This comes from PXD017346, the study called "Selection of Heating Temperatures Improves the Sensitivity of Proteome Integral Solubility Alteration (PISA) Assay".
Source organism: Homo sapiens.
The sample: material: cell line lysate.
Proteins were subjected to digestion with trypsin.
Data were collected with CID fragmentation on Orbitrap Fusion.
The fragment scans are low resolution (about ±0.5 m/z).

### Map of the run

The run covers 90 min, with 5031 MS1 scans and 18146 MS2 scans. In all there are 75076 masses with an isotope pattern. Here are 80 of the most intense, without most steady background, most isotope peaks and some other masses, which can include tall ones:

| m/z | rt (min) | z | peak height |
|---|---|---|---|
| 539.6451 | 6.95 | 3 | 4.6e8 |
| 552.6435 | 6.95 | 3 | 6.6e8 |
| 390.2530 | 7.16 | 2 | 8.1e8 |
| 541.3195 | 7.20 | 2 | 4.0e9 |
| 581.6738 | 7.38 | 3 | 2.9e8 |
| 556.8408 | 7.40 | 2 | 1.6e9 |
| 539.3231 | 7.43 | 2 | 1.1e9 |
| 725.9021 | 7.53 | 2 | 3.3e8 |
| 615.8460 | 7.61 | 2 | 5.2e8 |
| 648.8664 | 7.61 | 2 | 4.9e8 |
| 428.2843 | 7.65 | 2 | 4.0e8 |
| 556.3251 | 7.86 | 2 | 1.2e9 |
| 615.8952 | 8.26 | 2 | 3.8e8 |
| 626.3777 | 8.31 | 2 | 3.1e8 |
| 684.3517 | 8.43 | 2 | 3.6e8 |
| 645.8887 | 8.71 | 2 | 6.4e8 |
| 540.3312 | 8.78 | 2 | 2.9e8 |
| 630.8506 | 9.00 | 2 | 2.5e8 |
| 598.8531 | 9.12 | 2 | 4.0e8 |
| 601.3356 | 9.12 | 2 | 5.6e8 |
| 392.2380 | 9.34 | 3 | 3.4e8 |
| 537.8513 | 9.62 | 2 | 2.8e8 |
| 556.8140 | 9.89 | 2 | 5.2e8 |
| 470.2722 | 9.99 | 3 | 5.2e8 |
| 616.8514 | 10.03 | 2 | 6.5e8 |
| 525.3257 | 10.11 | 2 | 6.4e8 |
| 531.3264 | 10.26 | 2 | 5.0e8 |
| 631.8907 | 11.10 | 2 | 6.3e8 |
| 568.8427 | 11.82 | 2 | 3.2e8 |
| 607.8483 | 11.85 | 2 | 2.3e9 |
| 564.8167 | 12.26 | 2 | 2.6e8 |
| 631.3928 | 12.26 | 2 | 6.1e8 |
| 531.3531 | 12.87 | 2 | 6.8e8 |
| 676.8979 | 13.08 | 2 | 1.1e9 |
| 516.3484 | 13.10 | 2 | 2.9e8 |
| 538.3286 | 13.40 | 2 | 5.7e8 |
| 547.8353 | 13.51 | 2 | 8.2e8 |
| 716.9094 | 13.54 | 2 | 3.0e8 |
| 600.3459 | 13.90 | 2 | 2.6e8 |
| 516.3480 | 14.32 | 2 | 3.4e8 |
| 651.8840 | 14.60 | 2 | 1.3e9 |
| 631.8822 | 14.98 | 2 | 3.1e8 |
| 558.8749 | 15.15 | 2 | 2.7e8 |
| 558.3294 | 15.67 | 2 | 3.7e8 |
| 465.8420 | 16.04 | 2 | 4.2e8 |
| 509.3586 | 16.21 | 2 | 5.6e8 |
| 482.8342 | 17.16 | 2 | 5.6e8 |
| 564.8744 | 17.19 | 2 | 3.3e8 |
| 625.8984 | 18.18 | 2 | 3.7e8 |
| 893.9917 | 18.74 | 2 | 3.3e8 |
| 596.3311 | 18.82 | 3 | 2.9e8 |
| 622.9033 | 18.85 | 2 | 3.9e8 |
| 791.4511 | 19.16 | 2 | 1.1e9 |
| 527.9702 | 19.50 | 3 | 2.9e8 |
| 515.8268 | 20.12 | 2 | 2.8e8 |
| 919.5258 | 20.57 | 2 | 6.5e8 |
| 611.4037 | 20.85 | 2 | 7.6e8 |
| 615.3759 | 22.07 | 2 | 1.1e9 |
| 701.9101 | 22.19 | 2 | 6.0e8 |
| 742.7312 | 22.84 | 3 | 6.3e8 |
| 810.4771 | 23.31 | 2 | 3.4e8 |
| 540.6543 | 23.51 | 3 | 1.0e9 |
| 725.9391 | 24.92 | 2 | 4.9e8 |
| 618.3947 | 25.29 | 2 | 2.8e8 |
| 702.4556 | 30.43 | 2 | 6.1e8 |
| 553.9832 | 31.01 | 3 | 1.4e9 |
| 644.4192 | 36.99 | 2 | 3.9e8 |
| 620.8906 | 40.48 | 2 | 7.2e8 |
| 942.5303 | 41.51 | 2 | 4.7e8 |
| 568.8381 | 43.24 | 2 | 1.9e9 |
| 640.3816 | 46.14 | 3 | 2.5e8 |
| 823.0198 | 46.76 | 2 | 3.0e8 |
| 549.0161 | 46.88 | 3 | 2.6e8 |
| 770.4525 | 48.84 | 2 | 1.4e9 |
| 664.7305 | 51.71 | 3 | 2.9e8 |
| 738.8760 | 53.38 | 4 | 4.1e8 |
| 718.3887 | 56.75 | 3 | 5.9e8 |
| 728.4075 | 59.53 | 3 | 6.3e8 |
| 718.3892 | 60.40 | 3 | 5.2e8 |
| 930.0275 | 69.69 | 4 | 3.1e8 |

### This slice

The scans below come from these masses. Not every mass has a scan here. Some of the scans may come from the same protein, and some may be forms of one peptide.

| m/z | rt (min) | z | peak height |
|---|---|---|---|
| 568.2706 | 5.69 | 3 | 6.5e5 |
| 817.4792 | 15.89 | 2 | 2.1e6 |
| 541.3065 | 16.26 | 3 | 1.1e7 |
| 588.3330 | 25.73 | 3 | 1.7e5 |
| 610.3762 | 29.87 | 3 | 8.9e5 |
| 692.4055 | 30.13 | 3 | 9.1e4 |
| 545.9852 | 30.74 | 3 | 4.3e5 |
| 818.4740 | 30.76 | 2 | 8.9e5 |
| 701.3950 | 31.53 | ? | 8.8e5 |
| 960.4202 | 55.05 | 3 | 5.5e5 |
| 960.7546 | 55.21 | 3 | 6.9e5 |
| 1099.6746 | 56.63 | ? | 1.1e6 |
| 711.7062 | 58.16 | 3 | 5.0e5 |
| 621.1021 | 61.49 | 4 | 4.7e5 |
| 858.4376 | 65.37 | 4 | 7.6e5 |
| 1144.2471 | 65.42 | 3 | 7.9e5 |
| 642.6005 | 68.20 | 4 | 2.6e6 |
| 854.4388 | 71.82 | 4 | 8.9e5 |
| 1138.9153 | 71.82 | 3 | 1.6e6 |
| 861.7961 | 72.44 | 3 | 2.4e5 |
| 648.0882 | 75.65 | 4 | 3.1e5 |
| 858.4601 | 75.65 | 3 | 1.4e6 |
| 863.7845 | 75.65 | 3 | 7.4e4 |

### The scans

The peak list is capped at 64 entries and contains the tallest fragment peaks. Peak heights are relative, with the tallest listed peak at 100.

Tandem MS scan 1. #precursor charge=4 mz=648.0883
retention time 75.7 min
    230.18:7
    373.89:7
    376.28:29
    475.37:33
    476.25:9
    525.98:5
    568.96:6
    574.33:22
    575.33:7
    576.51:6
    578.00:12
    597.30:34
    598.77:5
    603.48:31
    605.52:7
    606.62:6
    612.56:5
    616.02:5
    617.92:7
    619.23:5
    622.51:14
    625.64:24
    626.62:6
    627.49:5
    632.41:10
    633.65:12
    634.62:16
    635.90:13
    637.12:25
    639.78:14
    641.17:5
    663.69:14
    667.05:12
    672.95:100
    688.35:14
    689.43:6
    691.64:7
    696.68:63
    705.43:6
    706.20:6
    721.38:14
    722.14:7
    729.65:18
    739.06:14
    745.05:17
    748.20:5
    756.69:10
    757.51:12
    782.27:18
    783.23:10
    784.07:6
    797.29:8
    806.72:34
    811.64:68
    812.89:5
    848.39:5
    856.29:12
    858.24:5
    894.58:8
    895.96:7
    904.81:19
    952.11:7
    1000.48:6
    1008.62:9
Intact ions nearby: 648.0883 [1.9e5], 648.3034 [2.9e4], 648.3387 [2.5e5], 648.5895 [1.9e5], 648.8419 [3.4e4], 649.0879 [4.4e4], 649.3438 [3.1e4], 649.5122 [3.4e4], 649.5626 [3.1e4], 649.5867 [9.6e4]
Ions assigned: 376.28 y1, 475.37 y2, 476.25 y2+i, 574.33 y3, 575.33 y3+i, 688.35 y4, 689.43 y4+i, 721.38 y10^2, 756.69 y11^2, 782.27 b5, 783.23 b5+i, 806.72 y12^2, 856.29 y13^2, 904.81 y14^2, 1008.62 b16^2
Best match: (tmt)-YMNSGPVVAMVWEGLNVVK(tmt) + a calcium ion in place of two protons (+37.947 Da) (site open) (confidence 0.90)
From: Nucleoside diphosphate kinase B (NME2, P22392) (or a close relative)

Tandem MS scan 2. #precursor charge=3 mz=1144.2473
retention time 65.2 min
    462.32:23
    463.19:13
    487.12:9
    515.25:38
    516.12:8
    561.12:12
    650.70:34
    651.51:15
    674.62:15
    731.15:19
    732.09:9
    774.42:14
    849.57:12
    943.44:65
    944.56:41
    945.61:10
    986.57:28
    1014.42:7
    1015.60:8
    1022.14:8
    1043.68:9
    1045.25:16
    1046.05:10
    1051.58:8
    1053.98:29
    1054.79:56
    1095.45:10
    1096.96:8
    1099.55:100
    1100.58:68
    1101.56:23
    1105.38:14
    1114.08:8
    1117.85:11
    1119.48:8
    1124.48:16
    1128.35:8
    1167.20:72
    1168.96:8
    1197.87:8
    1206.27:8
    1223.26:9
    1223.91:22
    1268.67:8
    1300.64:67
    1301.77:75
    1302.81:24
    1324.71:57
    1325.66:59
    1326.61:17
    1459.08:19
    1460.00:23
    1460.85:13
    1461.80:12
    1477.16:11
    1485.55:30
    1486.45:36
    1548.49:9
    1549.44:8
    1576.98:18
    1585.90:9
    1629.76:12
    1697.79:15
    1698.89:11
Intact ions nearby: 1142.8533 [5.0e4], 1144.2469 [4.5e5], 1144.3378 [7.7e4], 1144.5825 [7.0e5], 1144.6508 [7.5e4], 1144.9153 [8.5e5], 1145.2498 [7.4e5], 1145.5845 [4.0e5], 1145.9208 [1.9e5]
Ions assigned: 462.32 y4, 515.25 b3, 516.12 b3+i, 561.12 y5, 674.62 y6, 731.15 y13^2, 774.42 y14^2, 849.57 b14^2, 943.44 y9, 944.56 y9+i, 986.57 b8, 1045.25 y19-H2O^2, 1053.98 y19^2, 1099.55 b9, 1100.58 b9+i, 1117.85 y20^2, 1223.26 y22^2, 1300.64 y12, 1324.71 b11, 1325.66 b11+i, 1459.08 y27^2, 1485.55 b26^2, 1697.79 b14, 1698.89 b14+i
Best match: (tmt)-EGVPGADMLPQPYLDASC(cam)PM(ox)LPTALVSLSR (confidence 0.90)
From: Probable E3 ubiquitin-protein ligase IRF2BPL (IRF2BPL, Q9H1B7)

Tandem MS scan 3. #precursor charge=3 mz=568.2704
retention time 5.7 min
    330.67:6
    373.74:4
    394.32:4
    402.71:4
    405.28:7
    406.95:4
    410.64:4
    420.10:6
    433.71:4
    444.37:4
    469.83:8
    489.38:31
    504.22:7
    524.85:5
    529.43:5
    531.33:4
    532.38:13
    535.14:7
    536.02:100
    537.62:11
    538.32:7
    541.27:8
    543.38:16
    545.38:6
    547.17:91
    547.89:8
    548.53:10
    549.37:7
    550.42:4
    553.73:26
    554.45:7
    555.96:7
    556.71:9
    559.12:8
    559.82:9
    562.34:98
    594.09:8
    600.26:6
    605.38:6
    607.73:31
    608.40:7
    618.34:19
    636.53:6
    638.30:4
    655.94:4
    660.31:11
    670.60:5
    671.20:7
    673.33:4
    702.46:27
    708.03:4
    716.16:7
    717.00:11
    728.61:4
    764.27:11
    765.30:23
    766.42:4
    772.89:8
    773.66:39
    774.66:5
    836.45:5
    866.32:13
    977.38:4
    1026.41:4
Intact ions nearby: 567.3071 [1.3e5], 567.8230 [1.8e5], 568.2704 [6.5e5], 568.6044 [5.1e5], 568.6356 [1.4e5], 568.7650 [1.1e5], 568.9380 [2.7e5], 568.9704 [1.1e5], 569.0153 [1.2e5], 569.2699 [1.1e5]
Ions assigned: 433.71 y7^2, 469.83 b5^2, 489.38 y4, 531.33 b2-H2O, 532.38 b2-NH3, 543.38 b6^2, 562.34 p-H2O^3, 607.73 b7^2, 618.34 y5, 660.31 b3-NH3, 765.30 y6, 766.42 y6+i, 866.32 y7, 1026.41 y8
Best match: (tmt)-RYQC(cam)TFEGC(cam)PR (confidence 0.99)
From: Metal regulatory transcription factor 1 (MTF1, Q14872)

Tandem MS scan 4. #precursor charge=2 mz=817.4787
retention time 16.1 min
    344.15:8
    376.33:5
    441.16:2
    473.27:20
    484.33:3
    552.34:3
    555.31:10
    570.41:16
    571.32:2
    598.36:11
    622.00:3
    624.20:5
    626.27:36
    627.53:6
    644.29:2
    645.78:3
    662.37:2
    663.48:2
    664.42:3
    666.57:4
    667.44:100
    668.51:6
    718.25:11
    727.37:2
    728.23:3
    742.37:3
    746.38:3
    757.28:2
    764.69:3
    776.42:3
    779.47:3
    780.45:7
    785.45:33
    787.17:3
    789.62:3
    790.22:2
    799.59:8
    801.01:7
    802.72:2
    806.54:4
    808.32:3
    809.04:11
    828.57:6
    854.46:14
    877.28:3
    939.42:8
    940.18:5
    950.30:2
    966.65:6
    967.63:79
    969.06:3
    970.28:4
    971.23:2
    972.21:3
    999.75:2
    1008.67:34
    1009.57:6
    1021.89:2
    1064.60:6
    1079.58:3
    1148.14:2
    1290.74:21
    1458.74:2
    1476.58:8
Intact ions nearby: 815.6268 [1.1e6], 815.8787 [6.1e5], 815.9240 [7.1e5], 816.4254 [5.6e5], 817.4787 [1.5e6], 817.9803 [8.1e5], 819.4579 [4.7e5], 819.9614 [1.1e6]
Ions assigned: 344.15 b1, 376.33 y1, 441.16 b2, 473.27 y2, 552.34 y3-H2O, 555.31 b3, 570.41 y3, 571.32 y3+i, 598.36 a4, 626.27 b4, 667.44 y4, 668.51 y4+i, 780.45 y5, 854.46 b6, 967.63 b7, 1008.67 y7, 1009.57 y7+i, 1064.60 b8, 1079.58 y8, 1290.74 y10
Best match: (tmt)-NPNAPMLPPPK(tmt) (confidence 0.99)
From: U2 snRNP-associated SURP motif-containing protein (U2SURP, O15042)

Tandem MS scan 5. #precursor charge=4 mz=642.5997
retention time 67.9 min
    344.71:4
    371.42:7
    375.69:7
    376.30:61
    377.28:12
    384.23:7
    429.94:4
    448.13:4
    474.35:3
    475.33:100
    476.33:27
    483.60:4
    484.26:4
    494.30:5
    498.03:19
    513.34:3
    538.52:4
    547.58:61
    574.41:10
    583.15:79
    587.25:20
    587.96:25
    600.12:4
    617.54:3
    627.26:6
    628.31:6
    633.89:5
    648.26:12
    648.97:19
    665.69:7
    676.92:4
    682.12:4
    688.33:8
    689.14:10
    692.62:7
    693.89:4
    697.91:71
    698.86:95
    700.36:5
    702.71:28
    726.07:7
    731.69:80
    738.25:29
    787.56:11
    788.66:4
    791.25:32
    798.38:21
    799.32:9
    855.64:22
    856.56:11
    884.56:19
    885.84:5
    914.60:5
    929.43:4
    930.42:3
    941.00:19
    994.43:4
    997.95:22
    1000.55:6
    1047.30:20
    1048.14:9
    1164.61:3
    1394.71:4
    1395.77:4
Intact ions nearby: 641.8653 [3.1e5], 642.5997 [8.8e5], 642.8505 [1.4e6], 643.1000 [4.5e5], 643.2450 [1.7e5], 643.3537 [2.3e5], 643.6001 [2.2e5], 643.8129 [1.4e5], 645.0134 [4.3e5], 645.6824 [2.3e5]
Compared with scan 1, the neutral mass is about 21.95 Da lighter. Shared peaks include that scan's y1, y2, y3 and y4. Shifted by that mass, divided by the ion's charge: scan 1's b16^2 to 997.95.
Ions assigned: 344.71 y4^2, 376.30 y1, 377.28 y1+i, 429.94 y6^2, 475.33 y2, 476.33 y2+i, 494.30 y7^2, 498.03 b7^2, 547.58 b8^2, 574.41 y3, 583.15 b9^2, 587.25 y8^2, 648.26 b10^2, 688.33 y4, 689.14 b11-H2O^2, 697.91 b11^2, 702.71 y10^2, 738.25 y11^2, 787.56 y12^2, 791.25 b12^2, 798.38 b5, 799.32 b5+i, 855.64 b13^2, 885.84 y14^2, 994.43 b7, 997.95 b16^2, 1047.30 b17^2, 1164.61 b9, 1394.71 b11, 1395.77 b11+i
Best match: (tmt)-YM(ox)NSGPVVAMVWEGLNVVK(tmt) (confidence 0.99)
From: Nucleoside diphosphate kinase B (NME2, P22392) (or a close relative)

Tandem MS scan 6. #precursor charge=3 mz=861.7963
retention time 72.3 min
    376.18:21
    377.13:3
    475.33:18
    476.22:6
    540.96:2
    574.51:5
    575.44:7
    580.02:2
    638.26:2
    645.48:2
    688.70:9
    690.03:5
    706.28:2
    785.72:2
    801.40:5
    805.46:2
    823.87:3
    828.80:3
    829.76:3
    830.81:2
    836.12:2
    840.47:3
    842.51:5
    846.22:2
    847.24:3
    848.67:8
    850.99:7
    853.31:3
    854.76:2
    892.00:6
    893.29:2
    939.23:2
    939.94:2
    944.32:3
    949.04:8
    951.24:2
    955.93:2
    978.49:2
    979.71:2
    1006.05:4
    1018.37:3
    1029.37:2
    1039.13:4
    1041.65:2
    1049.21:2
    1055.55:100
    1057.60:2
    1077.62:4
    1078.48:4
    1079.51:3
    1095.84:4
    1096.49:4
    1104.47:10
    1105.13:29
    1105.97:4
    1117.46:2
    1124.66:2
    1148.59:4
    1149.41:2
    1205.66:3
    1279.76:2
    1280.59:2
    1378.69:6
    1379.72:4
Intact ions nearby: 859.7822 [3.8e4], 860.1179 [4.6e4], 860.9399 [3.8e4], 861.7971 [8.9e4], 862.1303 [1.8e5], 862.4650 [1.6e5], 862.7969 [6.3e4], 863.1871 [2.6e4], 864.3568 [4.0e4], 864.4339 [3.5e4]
Against scan 1, the neutral mass is about 5.96 Da lighter. The peaks in common include scan 1's y1, y2, y3 and y4.
Ions assigned: 376.18 y1, 377.13 y1+i, 475.33 y2, 476.22 y2+i, 574.51 y3, 638.26 b3, 688.70 y4, 690.03 b11^2, 801.40 y5, 892.00 b14^2, 978.49 b7, 1077.62 b8, 1104.47 b18^2, 1148.59 b9, 1149.41 b9+i, 1205.66 y8, 1378.69 b11, 1379.72 b11+i
Best match: (tmt)-YMNSGPVVAMVW(diox)EGLNVVK(tmt) (confidence 0.85)
From: Nucleoside diphosphate kinase B (NME2, P22392) (or a close relative)

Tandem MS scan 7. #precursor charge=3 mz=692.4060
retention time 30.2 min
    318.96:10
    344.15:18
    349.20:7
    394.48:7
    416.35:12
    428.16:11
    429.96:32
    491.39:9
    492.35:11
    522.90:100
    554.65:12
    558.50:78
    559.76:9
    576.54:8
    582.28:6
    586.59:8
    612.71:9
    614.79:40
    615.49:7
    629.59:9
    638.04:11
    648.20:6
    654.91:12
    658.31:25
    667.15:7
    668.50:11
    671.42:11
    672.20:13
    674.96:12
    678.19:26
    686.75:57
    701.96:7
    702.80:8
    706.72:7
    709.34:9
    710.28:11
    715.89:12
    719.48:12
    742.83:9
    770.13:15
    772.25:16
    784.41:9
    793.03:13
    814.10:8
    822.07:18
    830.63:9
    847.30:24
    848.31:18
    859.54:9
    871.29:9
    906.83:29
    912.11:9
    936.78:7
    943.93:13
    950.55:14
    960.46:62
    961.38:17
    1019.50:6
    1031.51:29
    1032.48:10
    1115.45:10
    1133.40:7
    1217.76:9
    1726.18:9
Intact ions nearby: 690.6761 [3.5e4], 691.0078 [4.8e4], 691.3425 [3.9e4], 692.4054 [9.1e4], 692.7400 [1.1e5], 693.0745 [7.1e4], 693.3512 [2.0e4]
Ions assigned: 318.96 y3, 394.48 b3^2, 429.96 b4^2, 522.90 b5^2, 558.50 b6^2, 614.79 b7^2, 658.31 b8^2, 671.42 y13-H2O^2, 686.75 p-H2O^3, 715.89 b9^2, 772.25 b10^2, 847.30 y8, 960.46 y9, 961.38 y9+i, 1031.51 y10, 1032.48 y10+i, 1115.45 b6, 1217.76 y11
Best match: (tmt)-K(tmt)EAAWAISNLTISGR (confidence 0.99)
From: Importin subunit alpha-4 (KPNA3, O00505) (or a close relative)

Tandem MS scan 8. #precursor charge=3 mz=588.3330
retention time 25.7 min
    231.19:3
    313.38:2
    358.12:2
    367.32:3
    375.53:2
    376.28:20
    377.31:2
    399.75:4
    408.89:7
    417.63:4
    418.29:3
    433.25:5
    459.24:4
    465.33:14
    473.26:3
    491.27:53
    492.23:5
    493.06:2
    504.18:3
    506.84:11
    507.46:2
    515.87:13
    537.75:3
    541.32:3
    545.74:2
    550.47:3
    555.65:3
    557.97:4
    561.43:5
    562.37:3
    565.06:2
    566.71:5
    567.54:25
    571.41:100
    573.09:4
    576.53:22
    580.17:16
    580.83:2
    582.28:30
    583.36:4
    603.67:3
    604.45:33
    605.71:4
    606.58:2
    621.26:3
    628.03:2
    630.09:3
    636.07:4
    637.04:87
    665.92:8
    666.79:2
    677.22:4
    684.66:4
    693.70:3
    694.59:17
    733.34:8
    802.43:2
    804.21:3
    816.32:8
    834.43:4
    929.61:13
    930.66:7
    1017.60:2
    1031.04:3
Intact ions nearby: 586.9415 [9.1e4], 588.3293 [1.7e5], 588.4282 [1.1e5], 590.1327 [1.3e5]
Ions assigned: 376.28 y1, 377.31 y1+i, 465.33 b7^2 or y6-H2O^2, 473.26 y2-H2O, 491.27 y2, 492.23 y2+i, 506.84 b8-H2O^2, 515.87 b8^2, 567.54 y8^2, 571.41 b9-H2O^2, 580.17 b9^2, 582.28 p-H2O^3, 604.45 y3, 637.04 b10^2, 694.59 b11^2, 733.34 y4, 834.43 y5, 929.61 b7, 930.66 b7+i
Best match: (tmt)-PESSSVLTELDK(tmt) (confidence 0.99)
From: Inositol-tetrakisphosphate 1-kinase (ITPK1, Q13572)

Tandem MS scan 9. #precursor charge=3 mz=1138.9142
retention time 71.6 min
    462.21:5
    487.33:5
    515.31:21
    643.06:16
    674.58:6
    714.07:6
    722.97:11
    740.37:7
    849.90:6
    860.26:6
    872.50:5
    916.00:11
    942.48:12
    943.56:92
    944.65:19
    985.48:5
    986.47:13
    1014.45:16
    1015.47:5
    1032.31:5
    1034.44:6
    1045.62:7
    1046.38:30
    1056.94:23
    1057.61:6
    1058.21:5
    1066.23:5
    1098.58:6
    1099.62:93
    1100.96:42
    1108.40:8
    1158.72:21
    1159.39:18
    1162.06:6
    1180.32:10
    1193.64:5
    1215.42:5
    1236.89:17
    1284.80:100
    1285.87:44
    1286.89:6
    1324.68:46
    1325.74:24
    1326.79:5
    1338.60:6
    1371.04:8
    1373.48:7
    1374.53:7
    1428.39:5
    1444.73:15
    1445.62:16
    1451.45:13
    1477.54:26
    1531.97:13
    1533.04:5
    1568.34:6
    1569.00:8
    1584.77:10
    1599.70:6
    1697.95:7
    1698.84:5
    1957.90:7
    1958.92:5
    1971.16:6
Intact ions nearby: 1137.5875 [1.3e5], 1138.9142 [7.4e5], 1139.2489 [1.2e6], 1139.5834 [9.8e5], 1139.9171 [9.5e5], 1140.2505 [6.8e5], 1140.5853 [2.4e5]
Against scan 2, the neutral mass is about 16.00 Da lighter. The peaks in common include scan 2's b3, b8, b9, b11, b14, y4 and y9. Moved by the same mass, divided by the ion's charge: that scan's b26^2 to 1477.54, y12 to 1284.80, y13^2 to 722.97, y19^2 to 1046.38, y22^2 to 1215.42.
Ions assigned: 462.21 y4, 487.33 a3, 515.31 b3, 643.06 y12^2, 722.97 y13^2, 740.37 b6, 916.00 y17^2, 942.48 b16^2, 943.56 y9, 944.65 y9+i, 986.47 b8, 1046.38 y19^2, 1056.94 b18-H2O^2, 1066.23 b18^2, 1099.62 b9, 1100.96 y20-H2O^2, 1158.72 y21^2, 1180.32 b20^2, 1215.42 y22^2, 1236.89 b21^2, 1284.80 y12, 1285.87 y12+i, 1324.68 b11, 1325.74 b11+i, 1444.73 y13, 1445.62 y13+i, 1477.54 b26^2, 1531.97 y14, 1533.04 y14+i, 1568.34 b28-H2O^2, 1584.77 b13, 1697.95 b14, 1698.84 b14+i
Best match: (tmt)-EGVPGADMLPQPYLDASC(cam)PMLPTALVSLSR (confidence 0.99)
From: Probable E3 ubiquitin-protein ligase IRF2BPL (IRF2BPL, Q9H1B7)

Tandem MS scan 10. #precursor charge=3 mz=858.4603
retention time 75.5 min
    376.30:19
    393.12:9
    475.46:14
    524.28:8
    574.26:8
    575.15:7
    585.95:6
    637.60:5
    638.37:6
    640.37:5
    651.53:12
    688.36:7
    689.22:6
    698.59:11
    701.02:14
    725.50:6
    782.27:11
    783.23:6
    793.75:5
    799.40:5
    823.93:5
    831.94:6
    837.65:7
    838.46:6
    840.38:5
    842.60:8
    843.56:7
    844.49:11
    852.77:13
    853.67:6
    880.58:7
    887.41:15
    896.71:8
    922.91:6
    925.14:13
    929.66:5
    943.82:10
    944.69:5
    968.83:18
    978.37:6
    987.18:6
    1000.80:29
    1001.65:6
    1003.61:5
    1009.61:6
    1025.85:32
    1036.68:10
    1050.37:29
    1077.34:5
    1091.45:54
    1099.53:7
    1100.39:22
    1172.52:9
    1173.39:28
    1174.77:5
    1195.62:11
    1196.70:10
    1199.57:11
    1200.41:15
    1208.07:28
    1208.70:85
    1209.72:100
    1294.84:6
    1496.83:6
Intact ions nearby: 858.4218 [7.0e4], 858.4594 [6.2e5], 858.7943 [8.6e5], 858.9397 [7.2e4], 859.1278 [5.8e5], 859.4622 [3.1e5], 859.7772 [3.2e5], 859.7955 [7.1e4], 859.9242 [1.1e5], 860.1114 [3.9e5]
Ions assigned: no ion series assigned
Best match: unassigned

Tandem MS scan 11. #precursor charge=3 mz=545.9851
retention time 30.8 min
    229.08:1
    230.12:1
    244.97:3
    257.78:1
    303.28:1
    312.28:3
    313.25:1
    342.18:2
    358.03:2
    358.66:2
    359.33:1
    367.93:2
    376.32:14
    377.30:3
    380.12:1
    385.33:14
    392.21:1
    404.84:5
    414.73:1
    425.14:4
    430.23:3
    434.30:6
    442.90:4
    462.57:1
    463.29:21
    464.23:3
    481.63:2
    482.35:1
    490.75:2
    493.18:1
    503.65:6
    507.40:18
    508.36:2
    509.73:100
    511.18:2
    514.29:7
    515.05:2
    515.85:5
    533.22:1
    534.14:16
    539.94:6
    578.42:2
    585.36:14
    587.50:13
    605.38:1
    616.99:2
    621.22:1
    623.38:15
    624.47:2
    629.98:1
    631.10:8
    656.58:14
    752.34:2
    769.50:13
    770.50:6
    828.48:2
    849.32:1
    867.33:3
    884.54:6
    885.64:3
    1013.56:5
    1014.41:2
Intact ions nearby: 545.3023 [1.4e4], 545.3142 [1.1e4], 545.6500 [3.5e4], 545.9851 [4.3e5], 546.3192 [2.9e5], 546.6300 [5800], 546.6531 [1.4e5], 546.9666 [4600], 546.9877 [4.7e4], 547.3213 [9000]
Ions assigned: 312.28 y3^2, 376.32 y1, 377.30 y1+i, 385.33 b5^2, 425.14 y5-H2O^2, 430.23 b2, 442.90 b6^2, 463.29 y2, 464.23 y2+i, 490.75 y6^2, 507.40 b7^2, 578.42 b8-H2O^2, 587.50 b8^2, 623.38 y3, 624.47 y3+i, 631.10 b9^2, 656.58 b4, 769.50 b5, 770.50 b5+i, 867.33 y5, 884.54 b6, 885.64 b6+i, 1013.56 b7, 1014.41 b7+i
Best match: (tmt)-SLILLDEC(cam)SK(tmt) (confidence 0.99)
From: FAST kinase domain-containing protein 2, mitochondrial (FASTKD2, Q9NYY8)

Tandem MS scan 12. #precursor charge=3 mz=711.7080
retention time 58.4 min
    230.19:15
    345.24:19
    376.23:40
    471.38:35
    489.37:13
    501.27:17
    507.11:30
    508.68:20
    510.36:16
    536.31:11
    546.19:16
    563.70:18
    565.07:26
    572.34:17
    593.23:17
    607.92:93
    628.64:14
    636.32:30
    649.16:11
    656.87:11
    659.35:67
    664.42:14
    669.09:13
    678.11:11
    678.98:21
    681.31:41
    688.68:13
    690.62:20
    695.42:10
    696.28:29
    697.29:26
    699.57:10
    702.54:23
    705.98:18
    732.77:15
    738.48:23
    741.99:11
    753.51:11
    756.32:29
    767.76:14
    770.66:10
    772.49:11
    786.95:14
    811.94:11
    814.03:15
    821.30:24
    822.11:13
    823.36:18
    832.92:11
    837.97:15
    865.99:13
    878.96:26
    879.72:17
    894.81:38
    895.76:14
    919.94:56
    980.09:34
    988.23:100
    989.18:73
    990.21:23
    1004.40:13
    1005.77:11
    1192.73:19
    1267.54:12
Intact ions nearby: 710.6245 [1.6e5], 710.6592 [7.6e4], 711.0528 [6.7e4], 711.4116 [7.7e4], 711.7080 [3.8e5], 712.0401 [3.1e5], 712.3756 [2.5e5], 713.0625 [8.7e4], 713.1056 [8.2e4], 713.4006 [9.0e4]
Ions assigned: 345.24 b1, 376.23 y1, 593.23 b3, 607.92 b8^2, 656.87 y8^2, 659.35 y3, 681.31 b9^2, 705.98 p-H2O^3, 772.49 y4, 821.30 b5 or y11^2, 894.81 y12^2
Best match: (tmt)-DFTDIQQDFLPWK(tmt) with a sodium ion in place of a proton (+21.982 Da) (unlocalised) (confidence 0.90)
From: Metastasis-associated protein MTA1 (MTA1, Q13330)

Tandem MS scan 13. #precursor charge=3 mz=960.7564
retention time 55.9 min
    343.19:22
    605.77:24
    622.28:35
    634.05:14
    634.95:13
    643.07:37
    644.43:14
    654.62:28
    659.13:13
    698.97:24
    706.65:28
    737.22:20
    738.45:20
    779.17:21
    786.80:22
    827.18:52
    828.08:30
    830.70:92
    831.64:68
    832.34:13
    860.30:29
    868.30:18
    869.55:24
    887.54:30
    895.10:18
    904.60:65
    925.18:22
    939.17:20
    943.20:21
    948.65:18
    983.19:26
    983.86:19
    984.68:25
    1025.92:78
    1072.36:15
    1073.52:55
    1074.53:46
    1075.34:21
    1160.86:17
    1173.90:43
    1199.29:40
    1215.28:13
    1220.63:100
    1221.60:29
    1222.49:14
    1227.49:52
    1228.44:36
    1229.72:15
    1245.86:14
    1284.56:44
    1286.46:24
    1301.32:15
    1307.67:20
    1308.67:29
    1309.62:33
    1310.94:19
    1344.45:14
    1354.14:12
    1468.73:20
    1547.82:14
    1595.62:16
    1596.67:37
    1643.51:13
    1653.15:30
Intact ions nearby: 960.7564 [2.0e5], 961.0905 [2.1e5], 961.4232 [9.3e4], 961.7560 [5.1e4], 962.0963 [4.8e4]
Ions assigned: 343.19 b1, 622.28 y5, 643.07 y11^2, 737.22 y6, 786.80 y13^2, 827.18 b12^2, 830.70 y14^2, 868.30 y7, 869.55 b6-H2O, 887.54 b6, 895.10 y15-H2O^2, 1072.36 b16^2, 1073.52 b7, 1074.53 b7+i, 1220.63 b8, 1221.60 b8+i, 1227.49 y10, 1228.44 y10+i, 1284.56 y11, 1307.67 b9, 1309.62 b20^2, 1595.62 b11
Best match: (tmt)-LC(cam)TPEGWFSC(cam)QGPFDMDSC(cam)LSR as its M+1 isotope (confidence 0.99)
From: DNA fragmentation factor subunit beta (DFFB, O76075)

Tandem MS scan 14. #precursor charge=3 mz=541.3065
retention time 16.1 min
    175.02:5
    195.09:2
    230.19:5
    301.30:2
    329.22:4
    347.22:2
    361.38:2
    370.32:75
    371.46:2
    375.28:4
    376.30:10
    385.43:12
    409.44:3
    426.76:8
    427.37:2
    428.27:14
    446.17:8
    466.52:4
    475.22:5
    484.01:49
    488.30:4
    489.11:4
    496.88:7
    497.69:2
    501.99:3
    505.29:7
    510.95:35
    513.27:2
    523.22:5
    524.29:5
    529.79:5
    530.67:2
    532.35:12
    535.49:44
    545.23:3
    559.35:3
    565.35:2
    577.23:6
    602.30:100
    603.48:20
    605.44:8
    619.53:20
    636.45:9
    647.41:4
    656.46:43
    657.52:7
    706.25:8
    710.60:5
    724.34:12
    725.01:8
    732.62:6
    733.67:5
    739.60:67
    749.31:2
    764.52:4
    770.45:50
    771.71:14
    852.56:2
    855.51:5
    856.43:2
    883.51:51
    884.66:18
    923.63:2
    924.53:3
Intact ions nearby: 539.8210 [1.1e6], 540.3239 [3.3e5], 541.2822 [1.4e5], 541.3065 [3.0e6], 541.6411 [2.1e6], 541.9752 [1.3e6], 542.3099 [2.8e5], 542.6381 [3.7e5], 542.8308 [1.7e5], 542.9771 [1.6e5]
Ions assigned: 175.02 y1, 301.30 a1, 329.22 b1, 370.32 y6^2, 426.76 y7^2, 428.27 b2, 484.01 y8^2, 510.95 b7^2, 532.35 y9-H2O^2, 535.49 p-H2O^3, 545.23 y4, 602.30 y5, 603.48 y5+i, 619.53 b9^2, 647.41 y11^2, 656.46 b4, 657.52 b4+i, 724.34 b11^2, 770.45 b5, 852.56 y7, 883.51 b6, 884.66 b6+i
Best match: (tmt)-VVLDNIHGC(cam)PLR (confidence 0.99)
From: FAST kinase domain-containing protein 2, mitochondrial (FASTKD2, Q9NYY8)

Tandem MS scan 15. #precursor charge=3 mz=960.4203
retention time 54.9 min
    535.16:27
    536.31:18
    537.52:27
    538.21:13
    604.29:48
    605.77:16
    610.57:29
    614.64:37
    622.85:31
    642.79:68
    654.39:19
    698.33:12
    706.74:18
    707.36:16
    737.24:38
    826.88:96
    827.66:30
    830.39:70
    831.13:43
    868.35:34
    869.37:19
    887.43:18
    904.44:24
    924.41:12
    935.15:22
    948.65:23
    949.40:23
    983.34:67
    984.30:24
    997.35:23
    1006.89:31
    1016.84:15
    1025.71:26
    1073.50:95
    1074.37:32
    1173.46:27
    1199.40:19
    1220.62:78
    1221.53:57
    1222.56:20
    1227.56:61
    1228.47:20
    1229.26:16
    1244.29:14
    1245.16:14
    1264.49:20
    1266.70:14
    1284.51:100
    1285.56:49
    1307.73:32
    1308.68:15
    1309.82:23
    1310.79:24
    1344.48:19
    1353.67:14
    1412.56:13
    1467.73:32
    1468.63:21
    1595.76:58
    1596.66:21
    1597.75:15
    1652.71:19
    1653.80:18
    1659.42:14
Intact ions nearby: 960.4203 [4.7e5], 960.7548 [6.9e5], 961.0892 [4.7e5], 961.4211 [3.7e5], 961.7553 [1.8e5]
Ions assigned: 535.16 y4, 604.29 b3, 642.79 y11^2, 706.74 y12^2, 737.24 y6, 826.88 b12^2, 830.39 b5 or y14^2, 868.35 y7, 869.37 y7+i, 887.43 b6, 949.40 b14^2, 983.34 y8, 984.30 y8+i, 997.35 y16^2 or b15-H2O^2, 1006.89 b15^2, 1025.71 y17^2, 1073.50 b7, 1074.37 b7+i, 1173.46 b18^2, 1220.62 b8, 1221.53 b8+i, 1227.56 y10, 1228.47 y10+i, 1284.51 y11, 1285.56 y11+i, 1307.73 b9, 1308.68 b9+i, 1309.82 b20^2, 1412.56 y12, 1467.73 b10, 1468.63 b10+i, 1595.76 b11, 1596.66 b11+i, 1652.71 b12, 1653.80 b12+i
Best match: (tmt)-LC(cam)TPEGWFSC(cam)QGPFDMDSC(cam)LSR (confidence 0.99)
From: DNA fragmentation factor subunit beta (DFFB, O76075)

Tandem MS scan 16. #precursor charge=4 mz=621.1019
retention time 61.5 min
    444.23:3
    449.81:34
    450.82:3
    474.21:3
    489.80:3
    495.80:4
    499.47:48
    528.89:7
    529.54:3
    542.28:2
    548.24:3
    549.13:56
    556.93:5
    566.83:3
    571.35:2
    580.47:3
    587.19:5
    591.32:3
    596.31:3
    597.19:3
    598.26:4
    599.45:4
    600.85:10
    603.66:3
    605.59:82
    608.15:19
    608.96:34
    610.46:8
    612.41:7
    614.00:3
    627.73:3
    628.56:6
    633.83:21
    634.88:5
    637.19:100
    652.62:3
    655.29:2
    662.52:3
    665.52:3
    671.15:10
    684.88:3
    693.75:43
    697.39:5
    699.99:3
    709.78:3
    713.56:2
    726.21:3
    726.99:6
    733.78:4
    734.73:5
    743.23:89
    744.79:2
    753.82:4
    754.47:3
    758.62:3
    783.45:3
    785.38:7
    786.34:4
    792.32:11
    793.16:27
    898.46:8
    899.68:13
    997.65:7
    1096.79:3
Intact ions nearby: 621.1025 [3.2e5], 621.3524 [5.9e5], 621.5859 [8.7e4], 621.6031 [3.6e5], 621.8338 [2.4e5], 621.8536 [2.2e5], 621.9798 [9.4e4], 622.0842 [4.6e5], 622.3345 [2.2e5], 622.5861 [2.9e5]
Ions assigned: 449.81 b6^2, 499.47 b7^2, 542.28 b3, 605.59 b9^2, 608.15 y11^2, 633.83 b10^2, 637.19 y12^2, 671.15 b4 or y19^3, 693.75 y13^2, 743.23 y14^2, 785.38 b5, 786.34 b5+i, 792.32 y15^2, 898.46 b6
Best match: (tmt)-QLAENLVVIGGTSMLPGFLHR (confidence 0.99)
From: Actin-related protein 10 (ACTR10, Q9NZ32)

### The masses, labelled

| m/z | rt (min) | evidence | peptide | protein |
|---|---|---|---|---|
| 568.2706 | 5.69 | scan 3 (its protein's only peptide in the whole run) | (tmt)-RYQC(cam)TFEGC(cam)PR | MTF1 (rests on one peptide) |
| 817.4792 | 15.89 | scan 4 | (tmt)-NPNAPMLPPPK(tmt) | U2SURP |
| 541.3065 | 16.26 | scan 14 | (tmt)-VVLDNIHGC(cam)PLR | FASTKD2 |
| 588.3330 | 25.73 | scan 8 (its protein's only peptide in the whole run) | (tmt)-PESSSVLTELDK(tmt) | ITPK1 (rests on one peptide) |
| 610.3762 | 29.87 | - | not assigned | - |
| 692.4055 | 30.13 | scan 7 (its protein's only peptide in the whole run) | (tmt)-K(tmt)EAAWAISNLTISGR | KPNA3 (or a close relative) (rests on one peptide) |
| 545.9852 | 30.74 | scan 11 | (tmt)-SLILLDEC(cam)SK(tmt) | FASTKD2 |
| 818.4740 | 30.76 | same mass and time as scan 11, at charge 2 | (tmt)-SLILLDEC(cam)SK(tmt) | FASTKD2 |
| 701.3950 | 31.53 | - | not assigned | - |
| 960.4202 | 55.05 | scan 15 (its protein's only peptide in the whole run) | (tmt)-LC(cam)TPEGWFSC(cam)QGPFDMDSC(cam)LSR | DFFB (rests on one peptide) |
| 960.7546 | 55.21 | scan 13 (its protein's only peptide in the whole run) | (tmt)-LC(cam)TPEGWFSC(cam)QGPFDMDSC(cam)LSR as its M+1 isotope | DFFB (rests on one peptide) |
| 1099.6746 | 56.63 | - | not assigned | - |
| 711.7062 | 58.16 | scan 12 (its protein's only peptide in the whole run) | (tmt)-DFTDIQQDFLPWK(tmt) and a sodium ion in place of a proton (+21.982 Da), position not fixed by the fragments | MTA1 (rests on one peptide) |
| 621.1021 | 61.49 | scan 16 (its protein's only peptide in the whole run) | (tmt)-QLAENLVVIGGTSMLPGFLHR | ACTR10 (rests on one peptide) |
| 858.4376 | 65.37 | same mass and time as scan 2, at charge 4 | (tmt)-EGVPGADMLPQPYLDASC(cam)PM(ox)LPTALVSLSR | IRF2BPL |
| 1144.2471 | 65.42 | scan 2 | (tmt)-EGVPGADMLPQPYLDASC(cam)PM(ox)LPTALVSLSR | IRF2BPL |
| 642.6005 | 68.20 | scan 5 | (tmt)-YM(ox)NSGPVVAMVWEGLNVVK(tmt) | NME2 (or a close relative) |
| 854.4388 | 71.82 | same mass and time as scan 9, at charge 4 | (tmt)-EGVPGADMLPQPYLDASC(cam)PMLPTALVSLSR | IRF2BPL |
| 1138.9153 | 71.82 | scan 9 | (tmt)-EGVPGADMLPQPYLDASC(cam)PMLPTALVSLSR | IRF2BPL |
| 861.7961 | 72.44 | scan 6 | (tmt)-YMNSGPVVAMVW(diox)EGLNVVK(tmt) | NME2 (or a close relative) |
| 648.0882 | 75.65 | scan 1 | (tmt)-YMNSGPVVAMVWEGLNVVK(tmt) with a calcium ion in place of two protons (+37.947 Da); the site is not settled | NME2 (or a close relative) |
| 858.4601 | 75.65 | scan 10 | not assigned | - |
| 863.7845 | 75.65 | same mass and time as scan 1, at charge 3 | (tmt)-YMNSGPVVAMVWEGLNVVK(tmt) and a calcium ion in place of two protons (+37.947 Da), position not fixed by the fragments | NME2 (or a close relative) |

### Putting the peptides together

- Scans 11 and 14: 2 peptides of FAST kinase domain-containing protein 2, mitochondrial (FASTKD2, Q9NYY8). These scans cover residues 359-380 of its 710 residues.